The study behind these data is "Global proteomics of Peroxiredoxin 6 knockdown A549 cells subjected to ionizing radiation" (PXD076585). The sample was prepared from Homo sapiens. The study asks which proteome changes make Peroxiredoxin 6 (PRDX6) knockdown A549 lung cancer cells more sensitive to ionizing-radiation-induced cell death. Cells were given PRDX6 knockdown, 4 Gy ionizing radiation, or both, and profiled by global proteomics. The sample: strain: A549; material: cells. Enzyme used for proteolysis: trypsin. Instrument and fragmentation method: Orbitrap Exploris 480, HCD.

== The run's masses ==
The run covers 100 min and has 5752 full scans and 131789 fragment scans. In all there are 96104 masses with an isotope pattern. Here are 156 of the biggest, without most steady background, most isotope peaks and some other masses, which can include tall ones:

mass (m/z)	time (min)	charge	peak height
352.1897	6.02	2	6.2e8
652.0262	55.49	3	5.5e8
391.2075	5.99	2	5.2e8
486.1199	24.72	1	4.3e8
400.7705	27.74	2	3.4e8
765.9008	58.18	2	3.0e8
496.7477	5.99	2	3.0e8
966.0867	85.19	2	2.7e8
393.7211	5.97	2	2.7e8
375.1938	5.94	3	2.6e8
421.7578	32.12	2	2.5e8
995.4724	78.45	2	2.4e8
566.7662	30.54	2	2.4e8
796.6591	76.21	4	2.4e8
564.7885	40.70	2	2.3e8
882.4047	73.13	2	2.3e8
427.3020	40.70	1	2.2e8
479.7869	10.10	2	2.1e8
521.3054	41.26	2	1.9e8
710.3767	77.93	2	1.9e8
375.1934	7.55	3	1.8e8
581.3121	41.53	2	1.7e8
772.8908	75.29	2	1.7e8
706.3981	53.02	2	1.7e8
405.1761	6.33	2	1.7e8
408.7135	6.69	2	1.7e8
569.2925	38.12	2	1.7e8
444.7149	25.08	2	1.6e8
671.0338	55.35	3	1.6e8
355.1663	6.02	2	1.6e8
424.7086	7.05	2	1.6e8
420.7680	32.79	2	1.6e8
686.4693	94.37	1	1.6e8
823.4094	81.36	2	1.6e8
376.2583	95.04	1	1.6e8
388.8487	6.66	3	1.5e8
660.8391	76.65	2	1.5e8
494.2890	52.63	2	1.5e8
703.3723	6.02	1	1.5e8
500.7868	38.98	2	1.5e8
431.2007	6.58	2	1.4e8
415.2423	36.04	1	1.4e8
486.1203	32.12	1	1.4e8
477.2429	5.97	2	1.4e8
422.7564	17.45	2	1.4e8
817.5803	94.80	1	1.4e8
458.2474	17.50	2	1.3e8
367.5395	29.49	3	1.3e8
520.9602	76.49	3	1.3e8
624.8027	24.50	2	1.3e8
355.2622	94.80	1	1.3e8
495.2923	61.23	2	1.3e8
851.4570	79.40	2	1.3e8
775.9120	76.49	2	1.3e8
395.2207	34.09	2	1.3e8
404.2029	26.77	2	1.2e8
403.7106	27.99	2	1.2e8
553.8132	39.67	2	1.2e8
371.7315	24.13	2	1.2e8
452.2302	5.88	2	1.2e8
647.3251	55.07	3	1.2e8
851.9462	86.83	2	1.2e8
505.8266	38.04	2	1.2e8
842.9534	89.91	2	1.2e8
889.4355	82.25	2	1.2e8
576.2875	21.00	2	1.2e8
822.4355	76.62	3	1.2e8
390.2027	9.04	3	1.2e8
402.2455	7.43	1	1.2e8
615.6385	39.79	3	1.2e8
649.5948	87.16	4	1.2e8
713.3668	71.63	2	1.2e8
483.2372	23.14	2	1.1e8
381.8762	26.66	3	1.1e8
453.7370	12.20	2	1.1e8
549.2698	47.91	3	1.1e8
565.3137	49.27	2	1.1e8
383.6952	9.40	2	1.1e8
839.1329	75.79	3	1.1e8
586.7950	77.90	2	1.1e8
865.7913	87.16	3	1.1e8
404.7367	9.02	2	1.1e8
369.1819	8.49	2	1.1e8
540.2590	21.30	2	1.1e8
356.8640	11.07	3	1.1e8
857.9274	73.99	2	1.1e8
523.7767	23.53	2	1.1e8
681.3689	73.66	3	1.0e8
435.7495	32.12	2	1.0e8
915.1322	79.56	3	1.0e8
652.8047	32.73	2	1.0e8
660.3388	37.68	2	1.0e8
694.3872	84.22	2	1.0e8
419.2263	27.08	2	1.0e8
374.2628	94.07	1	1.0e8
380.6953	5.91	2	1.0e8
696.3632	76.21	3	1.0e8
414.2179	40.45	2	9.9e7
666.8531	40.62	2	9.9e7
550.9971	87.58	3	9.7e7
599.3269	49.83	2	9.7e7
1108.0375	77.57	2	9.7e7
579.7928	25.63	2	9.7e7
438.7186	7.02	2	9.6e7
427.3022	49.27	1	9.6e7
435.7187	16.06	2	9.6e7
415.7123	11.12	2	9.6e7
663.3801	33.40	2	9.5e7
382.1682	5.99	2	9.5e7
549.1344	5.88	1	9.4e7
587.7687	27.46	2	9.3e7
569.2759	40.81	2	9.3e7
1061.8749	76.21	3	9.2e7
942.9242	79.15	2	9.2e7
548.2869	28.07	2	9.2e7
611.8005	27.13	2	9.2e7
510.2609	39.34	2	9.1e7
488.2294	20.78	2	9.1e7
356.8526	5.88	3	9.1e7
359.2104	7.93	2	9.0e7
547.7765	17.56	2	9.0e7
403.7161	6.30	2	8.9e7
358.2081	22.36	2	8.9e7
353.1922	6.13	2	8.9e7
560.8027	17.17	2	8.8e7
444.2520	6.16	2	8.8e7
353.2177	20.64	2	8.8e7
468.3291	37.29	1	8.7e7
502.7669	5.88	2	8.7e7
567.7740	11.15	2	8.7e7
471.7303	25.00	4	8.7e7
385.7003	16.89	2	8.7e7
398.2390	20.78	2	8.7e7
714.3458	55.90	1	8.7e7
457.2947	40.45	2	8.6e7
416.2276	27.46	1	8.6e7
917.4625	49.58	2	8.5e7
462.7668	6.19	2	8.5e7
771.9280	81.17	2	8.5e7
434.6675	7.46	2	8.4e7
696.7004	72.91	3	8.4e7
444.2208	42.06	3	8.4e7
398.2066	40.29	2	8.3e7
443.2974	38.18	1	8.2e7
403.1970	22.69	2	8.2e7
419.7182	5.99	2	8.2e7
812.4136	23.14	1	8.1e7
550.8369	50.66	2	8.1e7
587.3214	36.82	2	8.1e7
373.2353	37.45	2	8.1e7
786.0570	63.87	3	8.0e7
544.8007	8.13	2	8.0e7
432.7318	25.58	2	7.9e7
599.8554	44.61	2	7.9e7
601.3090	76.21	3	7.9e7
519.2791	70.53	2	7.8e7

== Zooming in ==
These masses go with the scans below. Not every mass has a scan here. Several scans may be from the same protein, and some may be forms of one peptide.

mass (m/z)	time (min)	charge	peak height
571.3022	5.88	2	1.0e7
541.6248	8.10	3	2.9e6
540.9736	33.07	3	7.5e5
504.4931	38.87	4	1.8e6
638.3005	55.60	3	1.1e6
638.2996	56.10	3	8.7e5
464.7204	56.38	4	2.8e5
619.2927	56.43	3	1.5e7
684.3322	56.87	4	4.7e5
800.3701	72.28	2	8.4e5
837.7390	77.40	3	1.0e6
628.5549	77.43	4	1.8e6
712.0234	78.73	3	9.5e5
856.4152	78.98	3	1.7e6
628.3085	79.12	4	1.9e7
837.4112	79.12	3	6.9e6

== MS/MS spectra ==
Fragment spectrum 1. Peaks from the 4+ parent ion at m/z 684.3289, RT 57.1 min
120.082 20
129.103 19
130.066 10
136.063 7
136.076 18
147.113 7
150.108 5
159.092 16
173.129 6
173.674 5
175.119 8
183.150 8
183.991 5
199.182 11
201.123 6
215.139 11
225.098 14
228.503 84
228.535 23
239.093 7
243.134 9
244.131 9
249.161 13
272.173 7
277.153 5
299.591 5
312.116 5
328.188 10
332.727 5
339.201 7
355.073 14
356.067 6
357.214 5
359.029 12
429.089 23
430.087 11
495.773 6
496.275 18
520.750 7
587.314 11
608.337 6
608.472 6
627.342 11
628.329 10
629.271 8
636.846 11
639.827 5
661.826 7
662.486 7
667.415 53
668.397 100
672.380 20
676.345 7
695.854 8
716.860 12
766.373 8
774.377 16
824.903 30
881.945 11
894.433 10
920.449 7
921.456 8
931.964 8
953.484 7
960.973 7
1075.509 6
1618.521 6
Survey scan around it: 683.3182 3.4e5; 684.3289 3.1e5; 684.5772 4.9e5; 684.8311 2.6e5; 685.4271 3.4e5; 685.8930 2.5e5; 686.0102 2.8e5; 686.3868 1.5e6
Peaks accounted for:
* 175.119 = y1+
* 672.380 = y5+
* 587.314 = y9++
* 636.846 = y10++
* 716.860 = y11++
* 774.377 = y12++
* 824.903 = y13++
* 931.964 = y15++
* 225.098 = b2+
* 629.271 = b5+
* 628.329 = y10-NH3++
* 120.082 = immonium F
* 159.092 = immonium W
Assignment: SHFEQWGTLTDC[Carbamidomethyl]VVMRDPNTK[Carbamidomethyl]R
Confidence in the match: very weak

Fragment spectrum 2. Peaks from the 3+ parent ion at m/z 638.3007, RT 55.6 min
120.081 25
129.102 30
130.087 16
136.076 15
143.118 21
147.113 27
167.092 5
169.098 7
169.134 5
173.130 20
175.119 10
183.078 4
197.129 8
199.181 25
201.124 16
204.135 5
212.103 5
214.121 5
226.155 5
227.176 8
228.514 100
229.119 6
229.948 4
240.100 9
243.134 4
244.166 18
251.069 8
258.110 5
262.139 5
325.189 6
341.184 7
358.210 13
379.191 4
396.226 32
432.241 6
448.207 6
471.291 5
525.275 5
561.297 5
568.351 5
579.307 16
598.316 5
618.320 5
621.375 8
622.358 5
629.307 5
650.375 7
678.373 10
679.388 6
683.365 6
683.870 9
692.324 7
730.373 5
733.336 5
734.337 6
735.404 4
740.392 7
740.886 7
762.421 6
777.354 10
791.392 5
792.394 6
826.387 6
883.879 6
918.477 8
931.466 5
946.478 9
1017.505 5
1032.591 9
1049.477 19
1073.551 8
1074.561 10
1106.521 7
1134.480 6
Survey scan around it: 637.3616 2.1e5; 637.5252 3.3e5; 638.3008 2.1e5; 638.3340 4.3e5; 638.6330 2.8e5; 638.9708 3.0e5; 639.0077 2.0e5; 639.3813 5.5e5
Peaks accounted for:
* 147.113 = y1+
* 262.139 = y2+
* 1134.480 = y9+
* 432.241 = b4+
* 579.307 = b5+
* 678.373 = b6+
* 733.336 = b12++
* 826.387 = b14++
* 883.879 = b15++
* 129.102 = y1-H2O+
* 130.087 = y1-NH3+
* 561.297 = b5-H2O+
* 120.081 = immonium F
Assignment: RGFAFVTFDDH[Carbamidomethyl]DSVDK
Confidence in the match: very weak
Also possible: RGFAFVTFD[Carbamidomethyl]DHDSVDK [very weak]; RGFAFVTFDD[Carbamidomethyl]HDSVDK [very weak]; RGFAFVTFDDHD[Carbamidomethyl]SVDK [very weak]
The peaks do not settle the modification site.

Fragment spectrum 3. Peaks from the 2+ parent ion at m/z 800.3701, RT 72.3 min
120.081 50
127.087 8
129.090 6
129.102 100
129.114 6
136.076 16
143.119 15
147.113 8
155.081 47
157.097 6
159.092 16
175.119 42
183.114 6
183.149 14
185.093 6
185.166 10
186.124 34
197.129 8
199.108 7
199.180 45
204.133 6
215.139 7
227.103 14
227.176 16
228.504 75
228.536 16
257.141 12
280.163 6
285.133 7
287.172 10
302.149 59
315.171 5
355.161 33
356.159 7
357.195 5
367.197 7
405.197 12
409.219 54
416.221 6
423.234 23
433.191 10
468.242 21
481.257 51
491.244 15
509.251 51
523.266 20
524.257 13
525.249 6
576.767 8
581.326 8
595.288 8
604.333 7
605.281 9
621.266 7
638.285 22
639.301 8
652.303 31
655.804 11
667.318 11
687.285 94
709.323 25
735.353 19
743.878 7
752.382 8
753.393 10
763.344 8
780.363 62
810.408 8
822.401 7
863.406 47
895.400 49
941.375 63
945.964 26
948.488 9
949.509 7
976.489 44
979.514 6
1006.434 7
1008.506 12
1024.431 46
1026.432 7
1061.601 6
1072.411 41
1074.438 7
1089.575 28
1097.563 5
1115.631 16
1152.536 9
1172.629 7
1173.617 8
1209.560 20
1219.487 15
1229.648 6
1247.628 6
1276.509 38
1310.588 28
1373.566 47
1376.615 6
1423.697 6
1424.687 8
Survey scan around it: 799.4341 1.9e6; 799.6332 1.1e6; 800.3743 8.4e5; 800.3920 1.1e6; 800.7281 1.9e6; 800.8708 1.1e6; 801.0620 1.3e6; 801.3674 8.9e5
Peaks accounted for:
* 175.119 = y1+
* 423.234 = y3+
* 595.288 = y5+
* 652.303 = y6+
* 941.375 = y8+
* 1072.411 = y9+
* 1219.487 = y10+
* 1276.509 = y11+
* 1373.566 = y12+
* 687.285 = y12++
* 227.176 = b2+
* 763.344 = y7-H2O+
* 199.180 = a2+
* 302.149 = internal PGF
* 433.191 = internal PGFM
* 120.081 = immonium F
* 129.114 = immonium R
Assignment: IIPGFMC[Carbamidomethyl]Q[Deamidated]GGDFTR
Confidence in the match: very strong

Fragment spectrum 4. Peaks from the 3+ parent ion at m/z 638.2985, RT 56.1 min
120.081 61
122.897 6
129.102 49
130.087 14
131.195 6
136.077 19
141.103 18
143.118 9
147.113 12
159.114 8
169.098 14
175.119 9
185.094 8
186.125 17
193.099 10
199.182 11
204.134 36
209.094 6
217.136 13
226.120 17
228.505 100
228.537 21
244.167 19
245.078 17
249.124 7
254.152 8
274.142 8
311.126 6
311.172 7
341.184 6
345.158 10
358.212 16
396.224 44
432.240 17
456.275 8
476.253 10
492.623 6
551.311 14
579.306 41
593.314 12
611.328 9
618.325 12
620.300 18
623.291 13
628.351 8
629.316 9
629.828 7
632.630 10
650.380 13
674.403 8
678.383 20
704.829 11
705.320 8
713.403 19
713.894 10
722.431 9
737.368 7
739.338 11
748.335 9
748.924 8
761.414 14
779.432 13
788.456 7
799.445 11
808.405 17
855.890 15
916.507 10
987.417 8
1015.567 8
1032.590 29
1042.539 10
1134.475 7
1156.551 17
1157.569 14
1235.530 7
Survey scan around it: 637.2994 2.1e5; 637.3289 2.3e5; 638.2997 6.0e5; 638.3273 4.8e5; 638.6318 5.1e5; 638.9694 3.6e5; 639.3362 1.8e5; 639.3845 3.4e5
Peaks accounted for:
* 147.113 = y1+
* 620.300 = y5+
* 987.417 = y8+
* 1134.475 = y9+
* 1235.530 = y10+
* 432.240 = b4+
* 579.306 = b5+
* 678.383 = b6+
* 779.432 = b7+
* 1156.551 = b10+
* 704.829 = b12++
* 748.335 = b13++
* 129.102 = y1-H2O+
* 130.087 = y1-NH3+
* 739.338 = y6-H2O+
* 761.414 = b7-H2O+
* 551.311 = a5+
* 650.380 = a6+
* 632.630 = p-NH3+++
* 120.081 = immonium F
Assignment: RGFAFVTFDDHDSVD[Carbamidomethyl]K
Confidence in the match: weak
Also possible: RGFAFVTFDDHD[Carbamidomethyl]SVDK [very weak]
The peaks do not settle the modification site.

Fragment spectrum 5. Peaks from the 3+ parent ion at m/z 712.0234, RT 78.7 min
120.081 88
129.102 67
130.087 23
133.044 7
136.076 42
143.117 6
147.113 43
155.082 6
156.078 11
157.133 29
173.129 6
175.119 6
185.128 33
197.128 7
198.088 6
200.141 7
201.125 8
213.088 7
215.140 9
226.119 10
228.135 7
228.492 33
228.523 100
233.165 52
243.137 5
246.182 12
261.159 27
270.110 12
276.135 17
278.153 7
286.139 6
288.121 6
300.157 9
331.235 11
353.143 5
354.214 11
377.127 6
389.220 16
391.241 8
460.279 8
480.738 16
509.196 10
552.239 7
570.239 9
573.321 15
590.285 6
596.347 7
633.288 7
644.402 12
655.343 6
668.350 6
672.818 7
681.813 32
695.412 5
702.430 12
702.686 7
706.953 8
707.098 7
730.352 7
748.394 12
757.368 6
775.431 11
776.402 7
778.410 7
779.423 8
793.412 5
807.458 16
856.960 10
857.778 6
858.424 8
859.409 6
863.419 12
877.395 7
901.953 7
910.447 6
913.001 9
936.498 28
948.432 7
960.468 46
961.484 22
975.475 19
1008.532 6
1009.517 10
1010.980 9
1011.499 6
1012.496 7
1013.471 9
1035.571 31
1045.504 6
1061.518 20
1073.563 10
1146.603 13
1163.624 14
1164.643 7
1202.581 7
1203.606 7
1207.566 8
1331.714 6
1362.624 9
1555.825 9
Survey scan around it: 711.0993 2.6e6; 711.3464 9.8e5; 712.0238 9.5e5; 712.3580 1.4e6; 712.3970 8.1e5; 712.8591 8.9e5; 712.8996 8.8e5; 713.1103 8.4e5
Peaks accounted for:
* 147.113 = y1+
* 278.153 = y2+
* 391.241 = y3+
* 748.394 = y6+
* 863.419 = y7+
* 960.468 = y8+
* 480.738 = y8++
* 1073.563 = y9+
* 1202.581 = y10+
* 1555.825 = y13+
* 778.410 = y13++
* 858.424 = y14++
* 901.953 = y15++
* 975.475 = y16++
* 1010.980 = y17++
* 185.128 = b2+
* 1061.518 = b9+
* 129.102 = y1-H2O+
* 130.087 = y1-NH3+
* 157.133 = a2+
* 354.214 = internal PQK
* 570.239 = internal PDLED
* 596.347 = internal PQKEL
* 120.081 = immonium F
* 133.044 = immonium C(cam)
Assignment: IAFSC[Carbamidomethyl]PQKELPDLEDLMK
Confidence in the match: very strong

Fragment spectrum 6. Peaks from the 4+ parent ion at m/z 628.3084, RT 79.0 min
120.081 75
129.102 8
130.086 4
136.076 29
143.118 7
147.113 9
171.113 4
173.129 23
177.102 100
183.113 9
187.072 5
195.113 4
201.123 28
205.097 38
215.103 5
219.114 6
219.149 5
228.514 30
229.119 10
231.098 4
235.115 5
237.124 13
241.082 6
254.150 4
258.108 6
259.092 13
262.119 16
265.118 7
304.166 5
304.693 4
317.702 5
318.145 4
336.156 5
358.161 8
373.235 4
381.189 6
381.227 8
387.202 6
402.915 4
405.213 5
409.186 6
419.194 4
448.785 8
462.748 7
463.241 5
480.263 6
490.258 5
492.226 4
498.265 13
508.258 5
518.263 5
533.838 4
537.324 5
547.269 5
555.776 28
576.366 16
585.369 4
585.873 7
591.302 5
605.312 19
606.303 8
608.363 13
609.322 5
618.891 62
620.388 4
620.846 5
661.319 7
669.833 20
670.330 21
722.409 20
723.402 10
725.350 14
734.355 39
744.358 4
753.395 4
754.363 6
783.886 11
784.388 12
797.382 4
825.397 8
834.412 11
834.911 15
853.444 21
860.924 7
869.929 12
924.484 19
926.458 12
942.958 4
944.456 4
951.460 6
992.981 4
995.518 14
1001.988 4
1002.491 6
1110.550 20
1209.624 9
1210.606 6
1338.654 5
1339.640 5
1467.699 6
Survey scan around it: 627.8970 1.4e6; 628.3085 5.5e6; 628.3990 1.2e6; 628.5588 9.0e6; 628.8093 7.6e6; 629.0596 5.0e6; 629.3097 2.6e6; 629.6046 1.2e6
Peaks accounted for:
* 147.113 = y1+
* 381.227 = y3+
* 537.324 = y4+
* 608.363 = y5+
* 722.409 = y6+
* 853.444 = y7+
* 924.484 = y8+
* 462.748 = y8++
* 995.518 = y9+
* 498.265 = y9++
* 1110.550 = y10+
* 555.776 = y10++
* 1209.624 = y11+
* 605.312 = y11++
* 1338.654 = y12+
* 669.833 = y12++
* 1467.699 = y13+
* 734.355 = y13++
* 783.886 = y14++
* 834.412 = y15++
* 869.929 = y16++
* 951.460 = y17++
* 1001.988 = y18++
* 205.097 = b2+
* 262.119 = b3+
* 409.186 = b4+
* 508.258 = b5+
* 944.456 = b9+
* 129.102 = y1-H2O+
* 130.086 = y1-NH3+
* 547.269 = y10-NH3++
* 661.319 = y12-NH3++
* 725.350 = y13-H2O++
* 860.924 = y16-H2O++
* 942.958 = y17-NH3++
* 992.981 = y18-H2O++
* 591.302 = b6-H2O+
* 754.363 = b7-H2O+
* 825.397 = b8-H2O+
* 177.102 = a2+
* 480.263 = a5+
* 173.129 = internal VT-CO
* 183.113 = internal VT-H2O
* 187.072 = internal DA
* 201.123 = internal VT
* 215.103 = internal VD
* 229.119 = internal VE
* 231.098 = internal EE-CO
* 237.124 = internal TY-CO
* 241.082 = internal EE-H2O
* 258.108 = internal DAA
* 259.092 = internal EE
* 265.118 = internal TY
* 304.166 = internal GFV
* 318.145 = internal TYA-H2O
* 336.156 = internal TYA
* 358.161 = internal VEE
* 405.213 = internal GFVT
* 120.081 = immonium F
* 136.076 = immonium Y
* 670.330 = y12++ M+1
* 784.388 = y14++ M+1
* 834.911 = y15++ M+1
* 1002.491 = y18++ M+1
Assignment: GFGFVTYATVEEVDAAMNARPHK
Confidence in the match: very strong

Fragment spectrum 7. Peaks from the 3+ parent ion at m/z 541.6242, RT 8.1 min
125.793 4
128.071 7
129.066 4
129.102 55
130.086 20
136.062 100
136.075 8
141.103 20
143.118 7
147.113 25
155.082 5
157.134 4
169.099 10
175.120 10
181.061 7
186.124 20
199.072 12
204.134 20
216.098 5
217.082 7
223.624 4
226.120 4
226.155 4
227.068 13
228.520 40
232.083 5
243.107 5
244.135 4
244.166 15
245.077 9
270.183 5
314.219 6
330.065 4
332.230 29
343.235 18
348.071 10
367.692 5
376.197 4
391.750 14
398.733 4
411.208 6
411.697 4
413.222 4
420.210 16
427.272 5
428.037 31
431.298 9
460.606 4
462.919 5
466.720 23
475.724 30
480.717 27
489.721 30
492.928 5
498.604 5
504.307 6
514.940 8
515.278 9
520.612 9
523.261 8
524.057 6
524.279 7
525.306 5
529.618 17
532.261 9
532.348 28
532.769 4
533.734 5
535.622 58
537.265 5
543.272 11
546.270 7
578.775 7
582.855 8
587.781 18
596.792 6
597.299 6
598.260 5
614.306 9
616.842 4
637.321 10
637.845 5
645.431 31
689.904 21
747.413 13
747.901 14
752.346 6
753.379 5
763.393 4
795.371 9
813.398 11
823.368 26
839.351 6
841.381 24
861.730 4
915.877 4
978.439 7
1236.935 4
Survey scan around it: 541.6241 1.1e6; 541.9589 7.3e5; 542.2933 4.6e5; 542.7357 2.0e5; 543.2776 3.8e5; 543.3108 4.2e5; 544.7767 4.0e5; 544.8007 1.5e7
Peaks accounted for:
* 147.113 = y1+
* 332.230 = y2+
* 431.298 = y3+
* 532.348 = y4+
* 645.431 = y5+
* 391.750 = y6++
* 427.272 = y7++
* 504.307 = y9++
* 689.904 = y12++
* 747.413 = y13++
* 245.077 = b2+
* 841.381 = b8+
* 978.439 = b9+
* 489.721 = b9++
* 546.270 = b10++
* 596.792 = b11++
* 129.102 = y1-H2O+
* 130.086 = y1-NH3+
* 314.219 = y5-H2O++
* 227.068 = b2-H2O+
* 598.260 = b5-H2O+
* 752.346 = b7-H2O+
* 823.368 = b8-H2O+
* 480.717 = b9-H2O++
* 537.265 = b10-H2O++
* 587.781 = b11-H2O++
* 637.321 = b12-H2O++
* 217.082 = a2+
* 535.622 = p-H2O+++
* 226.120 = internal PGA
* 597.299 = b11++ M+1
Assignment: EDSQRPGAHLTVK[Carbamidomethyl]K
Confidence in the match: moderate

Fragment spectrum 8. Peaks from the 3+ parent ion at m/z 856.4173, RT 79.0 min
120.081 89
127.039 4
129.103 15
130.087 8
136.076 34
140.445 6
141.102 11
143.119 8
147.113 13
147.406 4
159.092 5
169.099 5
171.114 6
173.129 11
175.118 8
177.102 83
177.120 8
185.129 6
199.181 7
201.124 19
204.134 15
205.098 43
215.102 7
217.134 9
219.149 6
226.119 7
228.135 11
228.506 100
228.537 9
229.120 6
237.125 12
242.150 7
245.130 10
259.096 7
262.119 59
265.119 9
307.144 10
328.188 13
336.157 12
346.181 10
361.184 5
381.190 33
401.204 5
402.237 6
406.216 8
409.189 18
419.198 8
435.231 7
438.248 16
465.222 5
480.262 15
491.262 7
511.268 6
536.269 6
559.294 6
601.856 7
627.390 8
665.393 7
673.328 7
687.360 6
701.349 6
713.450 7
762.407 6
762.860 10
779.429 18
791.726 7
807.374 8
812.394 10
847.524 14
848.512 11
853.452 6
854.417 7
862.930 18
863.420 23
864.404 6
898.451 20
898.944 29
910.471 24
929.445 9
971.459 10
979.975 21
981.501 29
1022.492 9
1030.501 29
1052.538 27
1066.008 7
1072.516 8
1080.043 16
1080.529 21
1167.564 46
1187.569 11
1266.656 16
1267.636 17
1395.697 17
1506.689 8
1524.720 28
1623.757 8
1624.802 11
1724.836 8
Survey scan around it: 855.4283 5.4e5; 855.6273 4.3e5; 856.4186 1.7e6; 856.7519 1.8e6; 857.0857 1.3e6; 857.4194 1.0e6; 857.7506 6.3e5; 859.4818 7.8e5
Against scan 6, the neutral mass is about 57.03 Da heavier. The peaks in common include scan 6's b2+, b3+, b4+ and y1+. Shifted by that mass: scan 6's y3+ to 438.248, y5+ to 665.393, y6+ to 779.429, y7+ to 910.471, y8+ to 981.501.
Peaks accounted for:
* 147.113 = y1+
* 438.248 = y3+
* 665.393 = y5+
* 779.429 = y6+
* 910.471 = y7+
* 981.501 = y8+
* 491.262 = y8++
* 1052.538 = y9+
* 1167.564 = y10+
* 1266.656 = y11+
* 1395.697 = y12+
* 1524.720 = y13+
* 762.860 = y13++
* 812.394 = y14++
* 1724.836 = y15+
* 862.930 = y15++
* 898.451 = y16++
* 979.975 = y17++
* 1030.501 = y18++
* 1080.043 = y19++
* 205.098 = b2+
* 262.119 = b3+
* 409.189 = b4+
* 129.103 = y1-H2O+
* 130.087 = y1-NH3+
* 762.407 = y6-NH3+
* 1506.689 = y13-H2O+
* 854.417 = y15-NH3++
* 971.459 = y17-NH3++
* 177.102 = a2+
* 173.129 = internal VT-CO
* 201.124 = internal VT
* 215.102 = internal VD
* 229.120 = internal VE
* 237.125 = internal TY-CO
* 265.119 = internal TY
* 336.157 = internal TYA
* 401.204 = internal ATVE
* 120.081 = immonium F
* 136.076 = immonium Y
Assignment: GFGFVTYATVEEVDAAMNARPH[Carbamidomethyl]K
Confidence in the match: moderate

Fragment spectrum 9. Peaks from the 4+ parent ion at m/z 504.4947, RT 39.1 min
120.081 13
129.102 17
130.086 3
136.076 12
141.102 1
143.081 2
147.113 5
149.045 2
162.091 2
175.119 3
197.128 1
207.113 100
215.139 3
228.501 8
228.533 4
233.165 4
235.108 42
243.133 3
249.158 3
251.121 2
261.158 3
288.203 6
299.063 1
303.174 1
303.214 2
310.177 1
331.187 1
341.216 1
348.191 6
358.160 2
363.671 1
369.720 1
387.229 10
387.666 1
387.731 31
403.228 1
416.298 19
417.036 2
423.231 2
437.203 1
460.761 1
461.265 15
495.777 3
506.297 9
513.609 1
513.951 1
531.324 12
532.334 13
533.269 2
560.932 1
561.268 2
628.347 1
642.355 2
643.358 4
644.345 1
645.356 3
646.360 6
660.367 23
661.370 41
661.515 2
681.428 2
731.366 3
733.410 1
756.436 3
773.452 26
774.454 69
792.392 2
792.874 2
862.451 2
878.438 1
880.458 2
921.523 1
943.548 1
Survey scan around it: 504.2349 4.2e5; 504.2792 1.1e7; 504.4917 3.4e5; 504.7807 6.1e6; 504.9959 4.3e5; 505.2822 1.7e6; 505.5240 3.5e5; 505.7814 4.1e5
Peaks accounted for:
* 175.119 = y1+
* 288.203 = y2+
* 661.370 = y5+
* 331.187 = y5++
* 774.454 = y6+
* 387.731 = y6++
* 921.523 = y7+
* 461.265 = y7++
* 143.081 = b2+
* 643.358 = y5-H2O+
* 644.345 = y5-NH3+
* 756.436 = y6-H2O+
* 120.081 = immonium F
Assignment: AASEFESSEGVFLFPELR
Confidence in the match: strong

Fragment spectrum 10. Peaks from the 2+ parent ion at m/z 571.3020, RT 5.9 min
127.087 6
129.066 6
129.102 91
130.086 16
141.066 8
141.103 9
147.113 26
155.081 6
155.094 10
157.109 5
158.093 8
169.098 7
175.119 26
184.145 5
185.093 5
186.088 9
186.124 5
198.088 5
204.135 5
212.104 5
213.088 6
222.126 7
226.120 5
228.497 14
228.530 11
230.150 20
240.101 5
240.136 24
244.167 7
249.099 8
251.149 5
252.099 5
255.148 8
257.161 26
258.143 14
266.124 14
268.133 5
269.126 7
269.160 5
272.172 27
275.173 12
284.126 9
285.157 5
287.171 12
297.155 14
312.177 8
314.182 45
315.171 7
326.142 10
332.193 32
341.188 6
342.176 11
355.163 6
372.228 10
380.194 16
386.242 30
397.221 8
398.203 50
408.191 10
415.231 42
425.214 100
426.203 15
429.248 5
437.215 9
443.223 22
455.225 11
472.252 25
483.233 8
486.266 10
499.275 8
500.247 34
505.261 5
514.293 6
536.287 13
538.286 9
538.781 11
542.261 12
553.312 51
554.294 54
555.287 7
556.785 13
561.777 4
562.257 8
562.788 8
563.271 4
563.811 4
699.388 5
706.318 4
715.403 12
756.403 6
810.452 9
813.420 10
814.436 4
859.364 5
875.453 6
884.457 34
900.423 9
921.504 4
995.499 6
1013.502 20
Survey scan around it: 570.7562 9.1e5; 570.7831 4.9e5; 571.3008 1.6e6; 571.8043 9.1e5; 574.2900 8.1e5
Peaks accounted for:
* 147.113 = y1+
* 275.173 = y3+
* 372.228 = y4+
* 429.248 = y5+
* 486.266 = y6+
* 699.388 = y9+
* 756.403 = y10+
* 813.420 = y11+
* 884.457 = y12+
* 1013.502 = y13+
* 258.143 = b2+
* 443.223 = b5+
* 500.247 = b6+
* 995.499 = b13+
* 129.102 = y1-H2O+
* 130.086 = y1-NH3+
* 257.161 = y3-H2O+
* 240.136 = b2-H2O+
* 425.214 = b5-H2O+
* 426.203 = b5-NH3+
* 230.150 = a2+
* 415.231 = a5+
* 472.252 = a6+
* 562.788 = p-NH3++
* 186.088 = internal AGG
* 212.104 = internal GGP
* 226.120 = internal PGA
* 269.126 = internal GGPG
Assignment: KEAGGGGVGGPGAK
Confidence in the match: very strong

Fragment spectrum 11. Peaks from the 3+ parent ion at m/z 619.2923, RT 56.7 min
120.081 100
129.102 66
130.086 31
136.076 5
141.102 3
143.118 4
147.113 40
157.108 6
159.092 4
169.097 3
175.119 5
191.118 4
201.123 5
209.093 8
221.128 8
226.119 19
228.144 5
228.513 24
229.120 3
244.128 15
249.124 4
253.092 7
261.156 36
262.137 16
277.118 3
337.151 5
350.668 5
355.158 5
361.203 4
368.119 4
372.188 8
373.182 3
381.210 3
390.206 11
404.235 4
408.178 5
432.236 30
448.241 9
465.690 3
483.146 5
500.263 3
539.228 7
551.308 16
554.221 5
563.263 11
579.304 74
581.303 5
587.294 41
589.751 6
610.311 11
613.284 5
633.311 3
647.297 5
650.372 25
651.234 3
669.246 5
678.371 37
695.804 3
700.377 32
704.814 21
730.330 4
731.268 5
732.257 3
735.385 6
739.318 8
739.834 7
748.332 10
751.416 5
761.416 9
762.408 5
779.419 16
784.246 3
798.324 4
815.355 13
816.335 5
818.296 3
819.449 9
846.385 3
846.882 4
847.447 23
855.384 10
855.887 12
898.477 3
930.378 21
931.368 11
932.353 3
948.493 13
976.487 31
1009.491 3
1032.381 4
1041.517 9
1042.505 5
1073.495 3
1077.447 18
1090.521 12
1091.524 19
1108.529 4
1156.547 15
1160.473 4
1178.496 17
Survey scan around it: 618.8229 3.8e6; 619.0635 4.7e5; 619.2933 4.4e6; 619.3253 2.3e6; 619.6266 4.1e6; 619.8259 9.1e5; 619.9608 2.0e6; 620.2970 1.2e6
Peaks accounted for:
* 147.113 = y1+
* 262.137 = y2+
* 448.241 = y4+
* 563.263 = y5+
* 350.668 = y6++
* 815.355 = y7+
* 408.178 = y7++
* 930.378 = y8+
* 465.690 = y8++
* 1077.447 = y9+
* 539.228 = y9++
* 1178.496 = y10+
* 589.751 = y10++
* 361.203 = b3+
* 432.236 = b4+
* 579.304 = b5+
* 678.371 = b6+
* 779.419 = b7+
* 1041.517 = b9+
* 1156.547 = b10+
* 647.297 = b11++
* 704.814 = b12++
* 748.332 = b13++
* 855.384 = b15++
* 129.102 = y1-H2O+
* 130.086 = y1-NH3+
* 244.128 = y2-H2O+
* 798.324 = y7-NH3+
* 1160.473 = y10-H2O+
* 761.416 = b7-H2O+
* 381.210 = b7-H2O++
* 695.804 = b12-H2O++
* 739.318 = b13-H2O++
* 846.385 = b15-H2O++
* 551.308 = a5+
* 613.284 = p-H2O+++
* 201.123 = internal VT
* 221.128 = internal TF-CO
* 249.124 = internal TF
* 253.092 = internal DH
* 368.119 = internal DDH
* 483.146 = internal DDHD
* 120.081 = immonium F
* 846.882 = b15-H2O++ M+1
* 855.887 = b15++ M+1
Assignment: RGFAFVTFDDHDSVDK
Confidence in the match: very strong
Probably co-isolated: RAPFDLFENK [z=2] - b2+ 228.144, y2+ 261.156, b5+ 587.294, b6+ 700.377, b7+ 847.447, b8+ 976.487

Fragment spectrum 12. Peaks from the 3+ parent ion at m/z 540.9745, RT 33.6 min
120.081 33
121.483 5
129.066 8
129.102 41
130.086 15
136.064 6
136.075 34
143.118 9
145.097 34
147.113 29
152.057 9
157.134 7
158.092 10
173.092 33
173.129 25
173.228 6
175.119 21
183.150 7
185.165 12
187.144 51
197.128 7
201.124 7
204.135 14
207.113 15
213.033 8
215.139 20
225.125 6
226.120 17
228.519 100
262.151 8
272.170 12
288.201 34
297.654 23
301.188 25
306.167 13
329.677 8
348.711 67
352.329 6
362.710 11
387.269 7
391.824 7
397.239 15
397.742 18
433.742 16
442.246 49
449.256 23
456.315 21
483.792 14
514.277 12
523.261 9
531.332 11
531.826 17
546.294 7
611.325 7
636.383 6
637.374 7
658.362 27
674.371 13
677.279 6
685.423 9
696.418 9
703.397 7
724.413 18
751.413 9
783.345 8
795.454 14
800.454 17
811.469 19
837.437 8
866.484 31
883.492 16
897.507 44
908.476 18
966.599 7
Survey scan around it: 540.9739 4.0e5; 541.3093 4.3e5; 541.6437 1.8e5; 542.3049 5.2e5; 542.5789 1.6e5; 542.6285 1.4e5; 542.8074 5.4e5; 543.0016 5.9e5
Peaks accounted for:
* 147.113 = y1+
* 703.397 = y7+
* 800.454 = y8+
* 897.507 = y9+
* 449.256 = y9++
* 514.277 = b4+
* 611.325 = b5+
* 306.167 = b5++
* 724.413 = b6+
* 362.710 = b6++
* 129.102 = y1-H2O+
* 130.086 = y1-NH3+
* 297.654 = b5-NH3++
* 696.418 = a6+
Assignment: DRKNPLPPSVGVVDK
Confidence in the match: strong

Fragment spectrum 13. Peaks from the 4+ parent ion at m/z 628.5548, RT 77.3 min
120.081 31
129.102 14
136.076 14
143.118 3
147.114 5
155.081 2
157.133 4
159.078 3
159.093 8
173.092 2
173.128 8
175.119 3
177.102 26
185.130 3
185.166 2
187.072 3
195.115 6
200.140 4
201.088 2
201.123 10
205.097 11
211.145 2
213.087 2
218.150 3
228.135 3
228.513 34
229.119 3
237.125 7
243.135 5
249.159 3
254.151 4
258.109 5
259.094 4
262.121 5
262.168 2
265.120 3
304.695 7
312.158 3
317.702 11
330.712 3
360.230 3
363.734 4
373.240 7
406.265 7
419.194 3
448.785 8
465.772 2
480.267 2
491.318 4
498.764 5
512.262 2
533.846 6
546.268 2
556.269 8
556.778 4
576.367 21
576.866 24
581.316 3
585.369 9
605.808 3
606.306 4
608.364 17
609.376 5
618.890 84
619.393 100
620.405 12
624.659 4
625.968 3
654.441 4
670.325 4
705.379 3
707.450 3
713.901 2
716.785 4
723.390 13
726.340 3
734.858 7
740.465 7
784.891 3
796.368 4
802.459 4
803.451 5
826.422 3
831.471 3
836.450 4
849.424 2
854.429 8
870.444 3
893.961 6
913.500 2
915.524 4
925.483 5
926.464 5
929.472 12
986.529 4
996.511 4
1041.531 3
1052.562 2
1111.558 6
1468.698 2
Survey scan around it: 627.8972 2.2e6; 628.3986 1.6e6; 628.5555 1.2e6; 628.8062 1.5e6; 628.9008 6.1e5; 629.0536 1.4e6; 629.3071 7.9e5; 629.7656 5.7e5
Compared with scan 6, this peptide measures about 0.99 Da heavier. Shared peaks include scan 6's b2+, b3+, y1+ and y5+. Shifted by that mass, divided by the ion's charge: scan 6's y6+ to 723.390, y7+ to 854.429, y8+ to 925.483, y9+ to 996.511, y9++ to 498.764.
Peaks accounted for:
* 147.114 = y1+
* 608.364 = y5+
* 723.390 = y6+
* 854.429 = y7+
* 925.483 = y8+
* 996.511 = y9+
* 498.764 = y9++
* 1111.558 = y10+
* 556.269 = y10++
* 605.808 = y11++
* 670.325 = y12++
* 1468.698 = y13+
* 734.858 = y13++
* 870.444 = y16++
* 205.097 = b2+
* 262.121 = b3+
* 129.102 = y1-H2O+
* 726.340 = y13-NH3++
* 926.464 = b9-H2O+
* 177.102 = a2+
* 258.109 = internal DAA
* 120.081 = immonium F
* 136.076 = immonium Y
* 606.306 = y11++ M+1
Assignment: GFGFVTYATVEEVDAAMN[Deamidated]ARPHK
Confidence in the match: very strong

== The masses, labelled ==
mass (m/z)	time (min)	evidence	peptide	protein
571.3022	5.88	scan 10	KEAGGGGVGGPGAK	SERBP1
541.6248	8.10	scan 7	EDSQRPGAHLTVK[Carbamidomethyl]K (uncertain)	HNRNPA1 (or a close relative), if the peptide is right
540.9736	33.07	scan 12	DRKNPLPPSVGVVDK	SERBP1
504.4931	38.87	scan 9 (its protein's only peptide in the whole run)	AASEFESSEGVFLFPELR	CLSTN1 (rests on one peptide)
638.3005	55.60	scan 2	RGFAFVTFDDH[Carbamidomethyl]DSVDK (only a guess)	HNRNPA1 (or a close relative), if the peptide is right
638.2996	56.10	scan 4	RGFAFVTFDDHDSVD[Carbamidomethyl]K (uncertain)	HNRNPA1 (or a close relative), if the peptide is right
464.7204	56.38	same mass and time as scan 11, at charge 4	RGFAFVTFDDHDSVDK	HNRNPA1 (or a close relative)
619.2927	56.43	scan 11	RGFAFVTFDDHDSVDK	HNRNPA1 (or a close relative)
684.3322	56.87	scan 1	SHFEQWGTLTDC[Carbamidomethyl]VVMRDPNTK[Carbamidomethyl]R (only a guess)	HNRNPA1 (or a close relative), if the peptide is right
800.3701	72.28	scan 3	IIPGFMC[Carbamidomethyl]Q[Deamidated]GGDFTR	PPIA (or a close relative)
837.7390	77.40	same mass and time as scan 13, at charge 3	GFGFVTYATVEEVDAAMN[Deamidated]ARPHK	HNRNPA1 (or a close relative)
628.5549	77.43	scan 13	GFGFVTYATVEEVDAAMN[Deamidated]ARPHK	HNRNPA1 (or a close relative)
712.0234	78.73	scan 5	IAFSC[Carbamidomethyl]PQKELPDLEDLMK	GLOD4
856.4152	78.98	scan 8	GFGFVTYATVEEVDAAMNARPH[Carbamidomethyl]K (uncertain)	HNRNPA1 (or a close relative), if the peptide is right
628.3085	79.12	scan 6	GFGFVTYATVEEVDAAMNARPHK	HNRNPA1 (or a close relative)
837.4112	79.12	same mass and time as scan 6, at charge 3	GFGFVTYATVEEVDAAMNARPHK	HNRNPA1 (or a close relative)

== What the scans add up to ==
- Scans 6, 11 and 13: 2 peptides of Heterogeneous nuclear ribonucleoprotein A1 (HNRNPA1, P09651). These scans cover residues 56-78 and 146-161 of its 372 residues. Each could also come from a close relative. Scans 1, 2, 4, 7 and 8 may belong here too.
- Scans 10 and 12: 2 peptides of SERPINE1 mRNA-binding protein 1 (SERBP1, Q8NC51). These scans cover residues 39-52 and 77-91 of its 408 residues.